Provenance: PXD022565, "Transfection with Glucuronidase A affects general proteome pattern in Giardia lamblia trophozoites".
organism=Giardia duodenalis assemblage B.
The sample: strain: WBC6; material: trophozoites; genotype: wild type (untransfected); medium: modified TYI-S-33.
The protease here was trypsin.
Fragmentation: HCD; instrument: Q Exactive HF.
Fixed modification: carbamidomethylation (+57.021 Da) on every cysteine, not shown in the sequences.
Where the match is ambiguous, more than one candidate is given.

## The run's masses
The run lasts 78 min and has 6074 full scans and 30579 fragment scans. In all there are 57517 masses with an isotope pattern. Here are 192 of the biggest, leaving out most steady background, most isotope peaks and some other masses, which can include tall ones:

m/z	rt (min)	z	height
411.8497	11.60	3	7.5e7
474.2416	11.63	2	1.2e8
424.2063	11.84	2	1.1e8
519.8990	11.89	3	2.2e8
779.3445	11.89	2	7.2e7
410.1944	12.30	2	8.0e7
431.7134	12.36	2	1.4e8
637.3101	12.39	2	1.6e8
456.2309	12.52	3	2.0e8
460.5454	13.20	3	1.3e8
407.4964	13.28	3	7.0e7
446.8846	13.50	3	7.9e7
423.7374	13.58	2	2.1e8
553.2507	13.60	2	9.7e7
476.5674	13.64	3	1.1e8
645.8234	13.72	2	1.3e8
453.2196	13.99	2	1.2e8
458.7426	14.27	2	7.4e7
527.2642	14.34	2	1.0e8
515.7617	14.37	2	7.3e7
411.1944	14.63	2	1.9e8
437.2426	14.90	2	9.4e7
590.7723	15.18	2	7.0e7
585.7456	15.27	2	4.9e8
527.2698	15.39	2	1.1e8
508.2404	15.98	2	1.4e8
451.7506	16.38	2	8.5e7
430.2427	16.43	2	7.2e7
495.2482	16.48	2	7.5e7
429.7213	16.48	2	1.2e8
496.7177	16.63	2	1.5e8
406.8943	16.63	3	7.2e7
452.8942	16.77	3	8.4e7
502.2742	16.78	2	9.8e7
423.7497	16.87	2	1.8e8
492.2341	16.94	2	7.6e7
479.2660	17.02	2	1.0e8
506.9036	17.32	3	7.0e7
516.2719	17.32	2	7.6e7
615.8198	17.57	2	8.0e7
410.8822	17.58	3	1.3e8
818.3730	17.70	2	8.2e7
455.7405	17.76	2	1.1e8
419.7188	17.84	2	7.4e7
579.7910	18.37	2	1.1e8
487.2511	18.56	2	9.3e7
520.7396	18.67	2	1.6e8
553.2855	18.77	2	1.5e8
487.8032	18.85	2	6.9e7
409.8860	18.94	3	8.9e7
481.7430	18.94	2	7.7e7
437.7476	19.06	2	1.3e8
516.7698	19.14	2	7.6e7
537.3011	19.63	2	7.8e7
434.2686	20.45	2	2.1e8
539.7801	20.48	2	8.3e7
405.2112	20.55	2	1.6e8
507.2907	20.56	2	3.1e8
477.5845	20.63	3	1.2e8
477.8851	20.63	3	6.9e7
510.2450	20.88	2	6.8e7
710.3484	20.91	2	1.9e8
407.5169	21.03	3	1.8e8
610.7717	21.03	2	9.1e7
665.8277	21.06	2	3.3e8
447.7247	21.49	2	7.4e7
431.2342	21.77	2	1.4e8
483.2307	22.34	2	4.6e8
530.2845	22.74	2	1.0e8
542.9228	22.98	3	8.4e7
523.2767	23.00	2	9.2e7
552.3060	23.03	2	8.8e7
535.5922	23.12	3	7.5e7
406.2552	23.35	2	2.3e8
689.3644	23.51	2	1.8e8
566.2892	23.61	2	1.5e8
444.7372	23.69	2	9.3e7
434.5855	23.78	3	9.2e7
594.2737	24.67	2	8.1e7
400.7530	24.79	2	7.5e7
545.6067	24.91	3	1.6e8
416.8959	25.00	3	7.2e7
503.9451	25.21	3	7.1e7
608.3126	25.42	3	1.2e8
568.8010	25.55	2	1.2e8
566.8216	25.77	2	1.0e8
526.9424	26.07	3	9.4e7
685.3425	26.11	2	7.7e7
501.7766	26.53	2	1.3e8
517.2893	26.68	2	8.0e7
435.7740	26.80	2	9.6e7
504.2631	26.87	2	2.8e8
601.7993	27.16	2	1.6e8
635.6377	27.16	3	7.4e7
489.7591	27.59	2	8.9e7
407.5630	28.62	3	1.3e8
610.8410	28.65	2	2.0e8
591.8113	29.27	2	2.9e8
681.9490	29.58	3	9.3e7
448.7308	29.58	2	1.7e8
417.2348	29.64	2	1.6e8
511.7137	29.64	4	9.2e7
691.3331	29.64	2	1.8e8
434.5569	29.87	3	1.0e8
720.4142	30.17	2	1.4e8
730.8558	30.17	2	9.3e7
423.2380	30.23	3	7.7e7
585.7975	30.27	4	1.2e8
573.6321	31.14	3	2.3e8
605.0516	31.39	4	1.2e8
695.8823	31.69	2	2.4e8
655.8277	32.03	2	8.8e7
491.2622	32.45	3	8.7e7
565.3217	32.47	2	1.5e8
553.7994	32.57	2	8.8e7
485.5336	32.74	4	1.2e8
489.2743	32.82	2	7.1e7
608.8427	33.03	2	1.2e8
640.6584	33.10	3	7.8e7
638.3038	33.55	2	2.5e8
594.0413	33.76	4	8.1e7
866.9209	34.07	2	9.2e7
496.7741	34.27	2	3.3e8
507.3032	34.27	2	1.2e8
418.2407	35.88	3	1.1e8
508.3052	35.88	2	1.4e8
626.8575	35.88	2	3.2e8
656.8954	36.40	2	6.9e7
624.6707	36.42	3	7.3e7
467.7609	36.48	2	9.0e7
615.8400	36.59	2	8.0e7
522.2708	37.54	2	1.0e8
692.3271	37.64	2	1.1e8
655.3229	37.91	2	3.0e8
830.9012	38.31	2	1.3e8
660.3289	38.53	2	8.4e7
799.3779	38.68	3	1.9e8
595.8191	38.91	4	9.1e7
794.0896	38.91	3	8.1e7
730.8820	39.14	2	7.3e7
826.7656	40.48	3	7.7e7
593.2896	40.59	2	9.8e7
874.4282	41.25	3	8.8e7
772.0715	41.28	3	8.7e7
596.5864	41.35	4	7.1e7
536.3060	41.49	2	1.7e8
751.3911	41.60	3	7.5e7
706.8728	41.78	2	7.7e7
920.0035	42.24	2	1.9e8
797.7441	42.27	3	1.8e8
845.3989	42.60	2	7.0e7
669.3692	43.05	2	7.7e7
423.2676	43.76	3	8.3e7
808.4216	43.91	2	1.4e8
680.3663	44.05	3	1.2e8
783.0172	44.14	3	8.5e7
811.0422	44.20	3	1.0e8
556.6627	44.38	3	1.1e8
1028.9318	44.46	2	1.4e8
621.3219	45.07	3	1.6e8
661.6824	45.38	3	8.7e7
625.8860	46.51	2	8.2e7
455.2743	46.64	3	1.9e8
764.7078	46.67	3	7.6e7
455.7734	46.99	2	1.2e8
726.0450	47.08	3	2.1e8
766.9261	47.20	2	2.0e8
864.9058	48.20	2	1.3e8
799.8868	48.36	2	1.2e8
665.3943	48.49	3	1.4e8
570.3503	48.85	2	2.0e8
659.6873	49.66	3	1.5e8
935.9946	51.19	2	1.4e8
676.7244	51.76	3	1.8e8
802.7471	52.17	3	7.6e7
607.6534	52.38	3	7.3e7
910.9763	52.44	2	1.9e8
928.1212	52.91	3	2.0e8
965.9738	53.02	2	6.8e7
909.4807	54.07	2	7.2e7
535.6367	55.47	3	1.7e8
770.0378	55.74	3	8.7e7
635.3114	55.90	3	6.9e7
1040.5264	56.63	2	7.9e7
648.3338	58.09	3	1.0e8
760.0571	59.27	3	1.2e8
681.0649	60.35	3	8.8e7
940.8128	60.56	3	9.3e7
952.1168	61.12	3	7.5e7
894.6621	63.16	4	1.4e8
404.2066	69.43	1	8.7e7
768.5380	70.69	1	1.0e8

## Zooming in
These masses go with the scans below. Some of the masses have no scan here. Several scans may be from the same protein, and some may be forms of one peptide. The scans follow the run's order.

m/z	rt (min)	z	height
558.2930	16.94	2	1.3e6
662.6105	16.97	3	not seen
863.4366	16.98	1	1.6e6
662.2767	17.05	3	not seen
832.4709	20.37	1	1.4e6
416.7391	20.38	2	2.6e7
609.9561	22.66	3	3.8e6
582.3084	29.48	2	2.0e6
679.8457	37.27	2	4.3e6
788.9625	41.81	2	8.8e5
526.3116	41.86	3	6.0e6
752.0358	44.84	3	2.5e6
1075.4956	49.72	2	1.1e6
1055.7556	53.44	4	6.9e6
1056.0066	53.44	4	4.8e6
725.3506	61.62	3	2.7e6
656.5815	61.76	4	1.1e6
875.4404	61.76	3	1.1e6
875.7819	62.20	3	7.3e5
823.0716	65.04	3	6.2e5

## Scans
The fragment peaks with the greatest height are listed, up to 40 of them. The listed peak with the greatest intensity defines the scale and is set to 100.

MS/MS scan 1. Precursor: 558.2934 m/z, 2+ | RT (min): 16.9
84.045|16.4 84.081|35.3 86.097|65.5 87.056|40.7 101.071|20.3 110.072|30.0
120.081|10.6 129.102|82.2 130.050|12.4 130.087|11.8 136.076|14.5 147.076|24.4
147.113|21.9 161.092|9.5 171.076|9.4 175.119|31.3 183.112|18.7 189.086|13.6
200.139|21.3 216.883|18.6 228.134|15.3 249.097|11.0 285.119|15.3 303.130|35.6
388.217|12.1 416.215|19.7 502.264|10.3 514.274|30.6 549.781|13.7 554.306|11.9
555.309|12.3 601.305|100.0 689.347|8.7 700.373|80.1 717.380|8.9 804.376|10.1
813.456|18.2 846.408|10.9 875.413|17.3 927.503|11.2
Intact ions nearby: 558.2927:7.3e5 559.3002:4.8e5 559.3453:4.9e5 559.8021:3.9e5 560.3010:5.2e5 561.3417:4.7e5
Candidates, best first:
* STNLVSPNQR (confidence 99%)
Source protein: Putative Phospholipid-transporting ATPase IIB (QR46_4041, A0A132NPE4)
Fragment assignments: 84.045 = imm. Q-17, 86.097 = imm. L/I, 87.056 = imm. N, 101.071 = imm. Q, 161.092 = a2, 171.076 = b2-18, 175.119 = y1, 189.086 = b2, 200.139 = int NL-28, 228.134 = int NL, 285.119 = b3-18, 303.130 = b3, 388.217 = a4, 416.215 = b4, 514.274 = y4, 549.781 = parent-17^2, 601.305 = y5, 700.373 = y6, 813.456 = y7, 927.503 = y8

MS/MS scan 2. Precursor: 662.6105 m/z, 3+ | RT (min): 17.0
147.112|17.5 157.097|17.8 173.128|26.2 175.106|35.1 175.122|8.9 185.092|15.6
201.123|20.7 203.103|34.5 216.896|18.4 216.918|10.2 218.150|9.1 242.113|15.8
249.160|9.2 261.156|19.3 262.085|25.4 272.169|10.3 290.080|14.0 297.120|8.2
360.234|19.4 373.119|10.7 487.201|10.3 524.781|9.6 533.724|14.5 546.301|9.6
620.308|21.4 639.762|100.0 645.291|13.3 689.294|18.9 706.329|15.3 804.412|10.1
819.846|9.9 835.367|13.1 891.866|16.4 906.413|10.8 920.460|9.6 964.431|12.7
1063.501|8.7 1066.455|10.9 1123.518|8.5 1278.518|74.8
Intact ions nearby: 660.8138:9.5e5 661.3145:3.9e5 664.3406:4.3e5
Candidates, best first:
* TTGSCTVPDCAECADGRK with an M+1 precursor (confidence 99%)
Fragment assignments: 147.112 = y1, 173.128 = int TV-28, 175.106 = a2, 185.092 = b2-18, 201.123 = int TV, 203.103 = b2, 242.113 = b3-18, 262.085 = int CT, 290.080 = int EC, 360.234 = y3, 373.119 = int PDC, 533.724 = y9^2, 546.301 = y5, 639.762 = y11^2, 689.294 = y12^2, 706.329 = y6, 819.846 = y14^2, 835.367 = y7, 891.866 = y16^2, 906.413 = y8, 1066.455 = y9, 1278.518 = y11

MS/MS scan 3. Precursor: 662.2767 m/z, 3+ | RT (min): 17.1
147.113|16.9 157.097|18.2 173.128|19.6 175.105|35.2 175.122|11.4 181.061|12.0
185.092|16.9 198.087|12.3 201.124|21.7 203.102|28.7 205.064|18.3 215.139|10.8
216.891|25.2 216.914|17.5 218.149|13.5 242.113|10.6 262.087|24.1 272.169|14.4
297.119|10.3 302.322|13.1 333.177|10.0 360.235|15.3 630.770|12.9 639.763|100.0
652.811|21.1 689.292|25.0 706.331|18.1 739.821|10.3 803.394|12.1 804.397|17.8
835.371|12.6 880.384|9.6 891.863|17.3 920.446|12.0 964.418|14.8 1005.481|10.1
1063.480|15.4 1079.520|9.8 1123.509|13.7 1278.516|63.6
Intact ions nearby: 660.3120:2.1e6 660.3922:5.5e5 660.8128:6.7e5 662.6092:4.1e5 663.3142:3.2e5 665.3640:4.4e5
Candidates, best first:
* TTGSCTVPDCAECADGRK (confidence 90%)
Fragment assignments: 147.113 = y1, 173.128 = int TV-28, 175.105 = a2, 185.092 = b2-18, 201.124 = int TV, 203.102 = b2, 242.113 = b3-18, 262.087 = int CT, 360.235 = y3, 639.763 = y11^2, 689.292 = y12^2, 706.331 = y6, 739.821 = y13^2, 835.371 = y7, 891.863 = y16^2, 1278.516 = y11

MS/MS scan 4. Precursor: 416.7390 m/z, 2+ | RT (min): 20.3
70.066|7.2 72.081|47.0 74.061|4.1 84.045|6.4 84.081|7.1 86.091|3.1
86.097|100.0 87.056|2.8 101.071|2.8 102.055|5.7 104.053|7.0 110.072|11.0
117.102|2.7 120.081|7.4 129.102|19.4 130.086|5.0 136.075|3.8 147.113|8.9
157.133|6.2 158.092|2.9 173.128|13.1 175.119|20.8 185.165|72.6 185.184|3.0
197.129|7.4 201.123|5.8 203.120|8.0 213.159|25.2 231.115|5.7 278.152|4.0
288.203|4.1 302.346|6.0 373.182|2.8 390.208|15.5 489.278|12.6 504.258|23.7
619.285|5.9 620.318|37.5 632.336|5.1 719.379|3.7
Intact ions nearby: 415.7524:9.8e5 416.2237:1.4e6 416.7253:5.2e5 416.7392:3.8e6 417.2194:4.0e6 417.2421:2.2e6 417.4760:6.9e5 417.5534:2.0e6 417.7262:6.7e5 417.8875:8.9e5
Candidates, best first:
* IVMVTGGR (confidence 99%)
Fragment assignments: 72.081 = imm. V, 74.061 = imm. T, 86.097 = imm. L/I, 104.053 = imm. M, 158.092 = y1-17, 173.128 = int VT-28, 175.119 = y1, 185.165 = a2, 201.123 = int VT, 203.120 = int VM-28, 213.159 = b2, 231.115 = int VM, 373.182 = y4-17, 390.208 = y4, 489.278 = y5, 620.318 = y6, 719.379 = y7

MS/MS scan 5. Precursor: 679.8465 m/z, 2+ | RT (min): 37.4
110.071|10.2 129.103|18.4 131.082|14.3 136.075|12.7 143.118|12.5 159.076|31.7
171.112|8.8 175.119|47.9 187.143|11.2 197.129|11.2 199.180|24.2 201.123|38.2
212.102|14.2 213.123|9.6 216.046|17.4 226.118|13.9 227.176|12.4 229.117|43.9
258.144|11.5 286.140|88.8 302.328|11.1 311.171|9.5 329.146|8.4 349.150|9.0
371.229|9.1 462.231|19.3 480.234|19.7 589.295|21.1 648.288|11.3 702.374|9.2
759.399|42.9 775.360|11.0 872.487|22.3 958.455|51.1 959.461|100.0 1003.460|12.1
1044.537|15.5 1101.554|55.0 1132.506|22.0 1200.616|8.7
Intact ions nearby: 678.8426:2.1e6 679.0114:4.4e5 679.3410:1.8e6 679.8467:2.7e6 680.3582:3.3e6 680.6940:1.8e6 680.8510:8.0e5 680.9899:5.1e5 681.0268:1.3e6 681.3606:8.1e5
Candidates, best first:
* SAVGGDLGLGELDR (confidence 99%)
Source protein: Uncharacterized protein (QR46_3390, A0A132NRI1)
Fragment assignments: 131.082 = a2, 159.076 = b2, 175.119 = y1, 258.144 = b3, 286.140 = int GDL, 329.146 = int VGGD, 589.295 = y5, 702.374 = y6, 759.399 = y7, 872.487 = y8, 1044.537 = y10, 1101.554 = y11, 1200.616 = y12

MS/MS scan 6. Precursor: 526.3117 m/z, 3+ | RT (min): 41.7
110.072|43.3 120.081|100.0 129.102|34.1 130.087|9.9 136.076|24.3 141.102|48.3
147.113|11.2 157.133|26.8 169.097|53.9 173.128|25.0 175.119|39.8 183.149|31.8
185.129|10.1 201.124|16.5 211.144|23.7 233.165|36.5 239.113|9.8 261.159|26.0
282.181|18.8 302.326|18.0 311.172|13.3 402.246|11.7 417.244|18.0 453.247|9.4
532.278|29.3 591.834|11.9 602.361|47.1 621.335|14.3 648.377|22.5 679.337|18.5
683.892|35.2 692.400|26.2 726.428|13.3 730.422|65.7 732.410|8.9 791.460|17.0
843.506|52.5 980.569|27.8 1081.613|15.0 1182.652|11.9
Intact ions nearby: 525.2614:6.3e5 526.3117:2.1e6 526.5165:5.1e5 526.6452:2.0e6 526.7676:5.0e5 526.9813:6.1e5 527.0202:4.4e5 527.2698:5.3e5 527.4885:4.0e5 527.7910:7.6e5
Candidates, best first:
* LPALTTHLQSIINR (confidence 99%)
Fragment assignments: 110.072 = imm. H, 141.102 = int PA-28, 157.133 = int AL-28, 169.097 = int PA, 173.128 = int SI-28, 175.119 = y1, 183.149 = a2, 185.129 = int AL, 201.124 = int SI, 211.144 = b2, 239.113 = int TH, 282.181 = b3, 402.246 = y3, 453.247 = int LTTH, 591.834 = y10^2, 602.361 = y5, 621.335 = int PALTTH, 648.377 = y11^2, 683.892 = y12^2, 730.422 = y6, 843.506 = y7, 980.569 = y8, 1081.613 = y9, 1182.652 = y10

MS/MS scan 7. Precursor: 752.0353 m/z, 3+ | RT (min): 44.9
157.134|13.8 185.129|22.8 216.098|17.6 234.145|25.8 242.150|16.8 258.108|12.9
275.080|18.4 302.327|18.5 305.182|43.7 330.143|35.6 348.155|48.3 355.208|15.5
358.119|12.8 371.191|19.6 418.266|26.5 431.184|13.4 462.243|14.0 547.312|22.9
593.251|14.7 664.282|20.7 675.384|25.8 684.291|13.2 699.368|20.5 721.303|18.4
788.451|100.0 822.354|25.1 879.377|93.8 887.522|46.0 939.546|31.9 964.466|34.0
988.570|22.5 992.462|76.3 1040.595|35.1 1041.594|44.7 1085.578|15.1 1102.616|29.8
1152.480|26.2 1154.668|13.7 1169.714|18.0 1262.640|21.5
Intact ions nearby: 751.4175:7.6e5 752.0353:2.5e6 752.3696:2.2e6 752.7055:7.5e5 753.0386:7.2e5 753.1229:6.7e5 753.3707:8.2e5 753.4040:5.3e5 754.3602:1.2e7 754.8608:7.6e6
Candidates, best first:
* RFCEAGTGLCNTVLQEIASK (confidence 99%)
Fragment assignments: 157.134 = int IA-28, 185.129 = int IA, 216.098 = int NT, 234.145 = y2, 242.150 = int LQ, 258.108 = int QE, 275.080 = int CN, 305.182 = y3, 371.191 = int LQE, 418.266 = y4, 431.184 = b8-18^2, 547.312 = y5, 593.251 = b4, 664.282 = b5, 684.291 = b12^2, 721.303 = b6, 788.451 = y7, 822.354 = b7, 879.377 = b8, 887.522 = y8, 964.466 = a9, 988.570 = y9, 992.462 = b9, 1085.578 = y10-17, 1102.616 = y10, 1152.480 = b10, 1262.640 = y11

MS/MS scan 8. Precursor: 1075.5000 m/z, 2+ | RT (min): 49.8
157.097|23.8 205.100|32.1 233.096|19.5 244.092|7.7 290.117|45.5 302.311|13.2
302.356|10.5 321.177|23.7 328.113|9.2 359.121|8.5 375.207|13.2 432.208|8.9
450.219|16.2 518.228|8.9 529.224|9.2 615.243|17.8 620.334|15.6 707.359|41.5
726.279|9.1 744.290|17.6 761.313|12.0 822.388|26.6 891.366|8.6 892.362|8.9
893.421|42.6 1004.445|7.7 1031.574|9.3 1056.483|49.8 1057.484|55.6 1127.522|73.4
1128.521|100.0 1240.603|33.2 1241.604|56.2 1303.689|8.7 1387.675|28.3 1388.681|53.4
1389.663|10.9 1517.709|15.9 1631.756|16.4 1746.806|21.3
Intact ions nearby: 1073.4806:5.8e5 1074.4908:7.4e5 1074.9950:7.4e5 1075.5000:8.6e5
Candidates, best first:
* TMGLDNEFIAYADSGLESSK with an M+2 precursor (confidence 98%)
Fragment assignments: 205.100 = a2, 233.096 = b2, 244.092 = int NE, 290.117 = b3, 321.177 = y3, 359.121 = int DNE, 432.208 = y4-18, 450.219 = y4, 518.228 = b5, 615.243 = b6-17, 707.359 = y7, 744.290 = b7-17, 761.313 = b7, 822.388 = y8, 891.366 = b8-17, 892.362 = b8-17 13C, 893.421 = y9, 1004.445 = b9-17, 1056.483 = y10, 1057.484 = y10 13C, 1127.522 = y11, 1128.521 = y11 13C, 1240.603 = y12, 1241.604 = y12 13C, 1387.675 = y13, 1388.681 = y13 13C

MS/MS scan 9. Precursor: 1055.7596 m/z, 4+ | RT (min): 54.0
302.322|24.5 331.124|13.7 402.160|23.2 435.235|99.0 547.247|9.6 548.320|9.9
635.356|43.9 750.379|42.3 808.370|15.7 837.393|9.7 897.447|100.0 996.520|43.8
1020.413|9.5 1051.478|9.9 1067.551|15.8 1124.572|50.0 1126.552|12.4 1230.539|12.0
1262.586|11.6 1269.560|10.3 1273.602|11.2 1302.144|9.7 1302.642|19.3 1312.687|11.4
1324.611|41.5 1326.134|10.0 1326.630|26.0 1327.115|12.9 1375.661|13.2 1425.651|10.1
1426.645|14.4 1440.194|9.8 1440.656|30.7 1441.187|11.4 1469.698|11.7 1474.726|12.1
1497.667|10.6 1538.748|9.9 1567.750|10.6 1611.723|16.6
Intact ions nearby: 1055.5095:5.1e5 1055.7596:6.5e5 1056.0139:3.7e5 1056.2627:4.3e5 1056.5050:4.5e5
Candidates, best first:
* SENAMDTDRPIASNIGLGGEIHMQIVESQGAVFDSIPYR with an M+2 precursor (confidence 45%)
* SENAMDTDRPIASNIGLGGEIHMQIVESQ[Deamidated]GAVFDSIPYR with an M+1 precursor (confidence 45%)
Fragment assignments, assuming the first: 331.124 = b3, 402.160 = b4, 435.235 = y3, 548.320 = y4, 635.356 = y5, 750.379 = y6, 808.370 = b15^2, 897.447 = y7, 996.520 = y8, 1020.413 = b9, 1067.551 = y9, 1124.572 = y10, 1230.539 = b11, 1302.144 = y24^2, 1302.642 = y24^2 13C, 1326.134 = b25^2, 1326.630 = b25^2 13C, 1375.661 = b26^2, 1440.194 = b27^2, 1538.748 = b29-18^2, 1567.750 = y14

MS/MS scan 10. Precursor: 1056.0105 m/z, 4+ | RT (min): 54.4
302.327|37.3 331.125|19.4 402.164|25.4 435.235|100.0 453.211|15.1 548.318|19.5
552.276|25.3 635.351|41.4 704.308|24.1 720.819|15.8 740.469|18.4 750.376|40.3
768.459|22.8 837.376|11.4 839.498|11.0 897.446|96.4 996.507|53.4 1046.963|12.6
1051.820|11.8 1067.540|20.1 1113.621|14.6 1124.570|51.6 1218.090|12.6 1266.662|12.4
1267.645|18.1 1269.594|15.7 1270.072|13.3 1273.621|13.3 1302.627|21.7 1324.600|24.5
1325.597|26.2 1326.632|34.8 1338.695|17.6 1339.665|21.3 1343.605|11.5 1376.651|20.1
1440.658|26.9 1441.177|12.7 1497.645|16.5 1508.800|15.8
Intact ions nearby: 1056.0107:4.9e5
Candidates, best first:
* SENAMDTDRPIASN[Deamidated]IGLGGEIHMQIVESQGAVFDSIPYR with an M+2 precursor (confidence 80%)
Fragment assignments: 331.125 = b3, 402.164 = b4, 435.235 = y3, 548.318 = y4, 635.351 = y5, 750.376 = y6, 837.376 = b16^2, 897.446 = y7, 996.507 = y8, 1067.540 = y9, 1124.570 = y10, 1270.072 = b24^2, 1273.621 = y23^2, 1326.632 = b25^2, 1339.665 = y12, 1440.658 = b27^2

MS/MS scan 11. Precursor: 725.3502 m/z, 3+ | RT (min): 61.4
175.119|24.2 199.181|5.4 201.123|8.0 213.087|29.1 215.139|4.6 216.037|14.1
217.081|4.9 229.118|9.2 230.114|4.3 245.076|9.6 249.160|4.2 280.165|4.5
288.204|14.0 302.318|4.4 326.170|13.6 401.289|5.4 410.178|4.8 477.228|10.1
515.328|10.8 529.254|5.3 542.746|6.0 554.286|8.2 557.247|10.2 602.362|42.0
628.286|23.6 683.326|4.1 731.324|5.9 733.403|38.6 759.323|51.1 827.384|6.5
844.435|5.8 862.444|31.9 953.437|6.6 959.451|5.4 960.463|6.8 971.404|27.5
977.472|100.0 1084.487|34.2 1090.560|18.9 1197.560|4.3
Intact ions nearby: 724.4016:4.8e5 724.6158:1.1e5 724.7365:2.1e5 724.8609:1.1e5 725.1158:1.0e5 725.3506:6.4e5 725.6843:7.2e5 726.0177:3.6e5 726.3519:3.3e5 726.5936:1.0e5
Candidates, best first:
* GSQHFAMPDLIDEMSNLIR (confidence 99%)
Source protein: Uncharacterized protein (QR46_3390, A0A132NRI1)
Fragment assignments: 175.119 = y1, 201.123 = int DL-28, 213.087 = int PD, 217.081 = int DE-28, 229.118 = int DL, 245.076 = int DE, 288.204 = y2, 326.170 = int PDL, 401.289 = y3, 410.178 = b4, 515.328 = y4, 529.254 = a5, 542.746 = b10^2, 554.286 = int PDLID, 557.247 = b5, 602.362 = y5, 628.286 = b6, 683.326 = int PDLIDE, 731.324 = a7, 733.403 = y6, 759.323 = b7, 844.435 = y7-18, 862.444 = y7, 971.404 = b9, 977.472 = y8, 1084.487 = b10, 1090.560 = y9

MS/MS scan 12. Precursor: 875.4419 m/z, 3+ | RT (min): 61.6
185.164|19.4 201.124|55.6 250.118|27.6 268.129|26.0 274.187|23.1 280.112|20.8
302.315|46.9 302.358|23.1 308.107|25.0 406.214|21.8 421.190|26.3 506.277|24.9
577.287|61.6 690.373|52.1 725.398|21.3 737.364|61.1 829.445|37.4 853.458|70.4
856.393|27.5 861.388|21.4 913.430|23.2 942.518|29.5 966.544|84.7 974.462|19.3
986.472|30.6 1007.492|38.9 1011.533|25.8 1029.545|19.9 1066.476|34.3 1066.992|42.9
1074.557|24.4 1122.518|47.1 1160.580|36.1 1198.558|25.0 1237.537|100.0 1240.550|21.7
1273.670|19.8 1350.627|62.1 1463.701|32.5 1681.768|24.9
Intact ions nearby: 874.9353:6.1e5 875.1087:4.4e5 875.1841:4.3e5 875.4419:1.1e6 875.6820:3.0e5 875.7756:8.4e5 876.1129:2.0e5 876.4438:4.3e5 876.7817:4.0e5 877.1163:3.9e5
Candidates, best first:
* KVTEANSVISMLIDDMWICNKR with an M+1 precursor (confidence 99%)
Source protein: Uncharacterized protein (QR46_3390, A0A132NRI1)
Fragment assignments: 201.124 = int VT, 406.214 = b8-18^2, 506.277 = b10-18^2, 577.287 = y4, 690.373 = y5, 829.445 = b8, 942.518 = b9, 1007.492 = y7, 1011.533 = b10-18, 1029.545 = b10, 1122.518 = y8, 1160.580 = b11, 1198.558 = y20^2, 1237.537 = y9, 1273.670 = b12, 1350.627 = y10, 1463.701 = y11, 1681.768 = y13

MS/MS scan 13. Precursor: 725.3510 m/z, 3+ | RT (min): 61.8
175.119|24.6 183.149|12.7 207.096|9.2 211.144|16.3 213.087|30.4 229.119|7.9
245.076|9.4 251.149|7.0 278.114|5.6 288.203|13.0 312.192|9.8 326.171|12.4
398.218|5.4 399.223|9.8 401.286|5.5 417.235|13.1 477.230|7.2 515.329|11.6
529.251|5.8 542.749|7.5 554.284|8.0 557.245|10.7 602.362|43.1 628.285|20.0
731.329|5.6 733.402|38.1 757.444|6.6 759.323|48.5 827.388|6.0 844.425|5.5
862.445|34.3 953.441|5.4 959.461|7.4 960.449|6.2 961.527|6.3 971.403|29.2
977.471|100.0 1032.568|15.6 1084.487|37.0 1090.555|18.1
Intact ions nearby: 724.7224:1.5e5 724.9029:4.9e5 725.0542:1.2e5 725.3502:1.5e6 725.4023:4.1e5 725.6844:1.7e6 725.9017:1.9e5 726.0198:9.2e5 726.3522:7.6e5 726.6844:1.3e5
The same precursor as scan 11 and at about the same time. Recurring here: scan 11's y2, y3, y4, y5, y6, y7, y8 and y9.
Candidates, best first:
* GSQHFAMPDLIDEMSNLIR (confidence 99%)
Source protein: Uncharacterized protein (QR46_3390, A0A132NRI1)
Fragment assignments: 175.119 = y1, 213.087 = int PD, 229.119 = int DL, 245.076 = int DE, 288.203 = y2, 326.171 = int PDL, 401.286 = y3, 515.329 = y4, 529.251 = a5, 542.749 = b10^2, 554.284 = int PDLID, 557.245 = b5, 602.362 = y5, 628.285 = b6, 731.329 = a7, 733.402 = y6, 759.323 = b7, 862.445 = y7, 959.461 = y8-18, 960.449 = y8-17, 971.403 = b9, 977.471 = y8, 1084.487 = b10, 1090.555 = y9

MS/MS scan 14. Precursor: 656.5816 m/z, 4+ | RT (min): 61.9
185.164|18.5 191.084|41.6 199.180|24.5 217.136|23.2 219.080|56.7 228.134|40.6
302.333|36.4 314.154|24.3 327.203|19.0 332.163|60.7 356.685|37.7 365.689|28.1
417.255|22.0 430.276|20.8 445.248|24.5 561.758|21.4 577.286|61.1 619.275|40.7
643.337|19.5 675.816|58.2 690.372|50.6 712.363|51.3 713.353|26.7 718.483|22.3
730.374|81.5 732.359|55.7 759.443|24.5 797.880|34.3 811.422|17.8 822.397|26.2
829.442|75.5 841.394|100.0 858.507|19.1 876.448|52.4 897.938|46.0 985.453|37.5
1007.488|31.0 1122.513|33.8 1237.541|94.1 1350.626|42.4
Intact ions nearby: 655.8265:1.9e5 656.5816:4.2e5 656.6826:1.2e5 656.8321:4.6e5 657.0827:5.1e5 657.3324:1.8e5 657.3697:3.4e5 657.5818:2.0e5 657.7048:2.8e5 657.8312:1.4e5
Candidates, best first:
* KVTEANSVISMLIDDMWICNKR (confidence 99%)
Source protein: Uncharacterized protein (QR46_3390, A0A132NRI1)
Fragment assignments: 191.084 = int SM-28, 219.080 = int SM, 314.154 = int ISM-18, 332.163 = int ISM, 356.685 = b7-18^2, 365.689 = b7^2, 417.255 = y3, 445.248 = int ISML, 561.758 = y8^2, 577.286 = y4, 619.275 = y9^2, 643.337 = b6, 675.816 = y10^2, 690.372 = y5, 712.363 = b7-18, 730.374 = b7, 732.359 = y11^2, 797.880 = y12^2, 811.422 = b8-18, 829.442 = b8, 841.394 = y13^2, 876.448 = y6, 897.938 = y14^2, 1007.488 = y7, 1122.513 = y8, 1237.541 = y9, 1350.626 = y10

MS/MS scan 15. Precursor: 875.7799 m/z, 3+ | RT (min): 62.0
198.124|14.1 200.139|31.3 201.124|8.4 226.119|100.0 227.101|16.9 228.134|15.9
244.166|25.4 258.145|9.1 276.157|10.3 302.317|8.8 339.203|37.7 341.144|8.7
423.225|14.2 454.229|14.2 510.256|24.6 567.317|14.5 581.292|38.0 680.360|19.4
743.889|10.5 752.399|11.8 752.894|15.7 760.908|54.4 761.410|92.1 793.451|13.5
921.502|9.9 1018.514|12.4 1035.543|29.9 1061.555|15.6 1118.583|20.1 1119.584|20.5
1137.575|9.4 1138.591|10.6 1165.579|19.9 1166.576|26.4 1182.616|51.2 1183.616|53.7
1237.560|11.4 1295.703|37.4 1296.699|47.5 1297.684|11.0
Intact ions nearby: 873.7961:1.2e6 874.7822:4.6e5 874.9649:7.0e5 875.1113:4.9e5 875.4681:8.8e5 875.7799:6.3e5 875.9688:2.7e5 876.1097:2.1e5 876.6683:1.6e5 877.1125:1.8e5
Candidates, best first:
* KVTEANSVISMLIDDMWICNKR with an M+2 precursor (confidence 50%)
* SGRTGLMAAASNNNLECARLLFEK with an M+2 precursor (confidence 10%)
Source protein: Uncharacterized protein (QR46_3390, A0A132NRI1), if the peptide is right
Fragment assignments, assuming the first: 1237.560 = y9

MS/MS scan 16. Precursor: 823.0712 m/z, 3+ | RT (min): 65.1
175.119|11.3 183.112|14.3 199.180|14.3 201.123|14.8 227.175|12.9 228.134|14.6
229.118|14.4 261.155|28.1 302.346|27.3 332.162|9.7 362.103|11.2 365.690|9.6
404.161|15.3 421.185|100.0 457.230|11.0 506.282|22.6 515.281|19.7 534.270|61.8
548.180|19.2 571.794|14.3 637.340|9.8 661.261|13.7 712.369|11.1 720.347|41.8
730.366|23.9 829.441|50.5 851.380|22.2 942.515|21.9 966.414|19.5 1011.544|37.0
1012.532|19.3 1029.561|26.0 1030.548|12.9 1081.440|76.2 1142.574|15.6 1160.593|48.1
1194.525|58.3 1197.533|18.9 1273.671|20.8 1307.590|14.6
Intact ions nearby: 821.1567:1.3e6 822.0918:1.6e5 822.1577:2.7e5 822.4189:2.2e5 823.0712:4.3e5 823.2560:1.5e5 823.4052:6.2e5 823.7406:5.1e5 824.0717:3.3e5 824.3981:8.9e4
Against scan 14, this peptide measures about 156.11 Da lighter. Shared peaks include scan 14's b7, b7^2 and b8. Moved by the same mass: that scan's y3 to 261.155 (y2 here), y4 to 421.185 (y3 here), y5 to 534.270 (y4 here), y6 to 720.347 (y5 here), y7 to 851.380 (y6 here).
Candidates, best first:
* KVTEANSVISMLIDDMWICNK (confidence 99%)
Source protein: Uncharacterized protein (QR46_3390, A0A132NRI1)
Fragment assignments: 183.112 = int VT-18, 199.180 = int LI-28, 201.123 = int VT, 227.175 = int LI, 229.118 = int ID, 261.155 = y2, 332.162 = int ISM, 362.103 = int DDM, 365.690 = b7^2, 404.161 = y3-17, 421.185 = y3, 457.230 = int LIDD, 506.282 = b10-18^2, 515.281 = b10^2, 534.270 = y4, 548.180 = int DDMW, 571.794 = b11-18^2, 637.340 = b12^2, 712.369 = b7-18, 720.347 = y5, 730.366 = b7, 829.441 = b8, 851.380 = y6, 942.515 = b9, 966.414 = y7, 1011.544 = b10-18, 1012.532 = b10-17, 1029.561 = b10, 1081.440 = y8, 1142.574 = b11-18, 1160.593 = b11, 1194.525 = y9, 1273.671 = b12, 1307.590 = y10

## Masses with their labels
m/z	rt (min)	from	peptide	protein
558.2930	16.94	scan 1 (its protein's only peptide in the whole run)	STNLVSPNQR	Putative Phospholipid-transporting ATPase IIB (A0A132NPE4) (rests on one peptide)
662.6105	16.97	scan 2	TTGSCTVPDCAECADGRK with an M+1 precursor	-
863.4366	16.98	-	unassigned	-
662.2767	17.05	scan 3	TTGSCTVPDCAECADGRK	-
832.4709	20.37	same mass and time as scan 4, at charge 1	IVMVTGGR	-
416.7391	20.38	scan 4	IVMVTGGR	-
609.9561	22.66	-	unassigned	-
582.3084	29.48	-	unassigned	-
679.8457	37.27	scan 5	SAVGGDLGLGELDR	Uncharacterized protein (A0A132NRI1)
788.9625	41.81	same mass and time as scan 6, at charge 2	LPALTTHLQSIINR	-
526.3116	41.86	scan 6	LPALTTHLQSIINR	-
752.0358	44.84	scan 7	RFCEAGTGLCNTVLQEIASK	-
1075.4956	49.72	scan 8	TMGLDNEFIAYADSGLESSK with an M+2 precursor	-
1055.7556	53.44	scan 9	SENAMDTDRPIASNIGLGGEIHMQIVESQGAVFDSIPYR with an M+2 precursor (uncertain)	-
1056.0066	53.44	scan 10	SENAMDTDRPIASN[Deamidated]IGLGGEIHMQIVESQGAVFDSIPYR with an M+2 precursor (uncertain)	-
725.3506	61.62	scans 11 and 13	GSQHFAMPDLIDEMSNLIR	Uncharacterized protein (A0A132NRI1)
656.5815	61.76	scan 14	KVTEANSVISMLIDDMWICNKR	Uncharacterized protein (A0A132NRI1)
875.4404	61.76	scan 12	KVTEANSVISMLIDDMWICNKR with an M+1 precursor	Uncharacterized protein (A0A132NRI1)
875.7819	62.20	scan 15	KVTEANSVISMLIDDMWICNKR with an M+2 precursor (uncertain)	Uncharacterized protein (A0A132NRI1), if the peptide is right
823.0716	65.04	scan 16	KVTEANSVISMLIDDMWICNK	Uncharacterized protein (A0A132NRI1)

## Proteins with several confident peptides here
- Scans 5, 11, 12, 13, 14 and 16: 4 peptides of Uncharacterized protein (QR46_3390, A0A132NRI1). These scans cover residues 672-693, 717-735 and 742-755 of its 767 residues. Scan 15 may belong here too.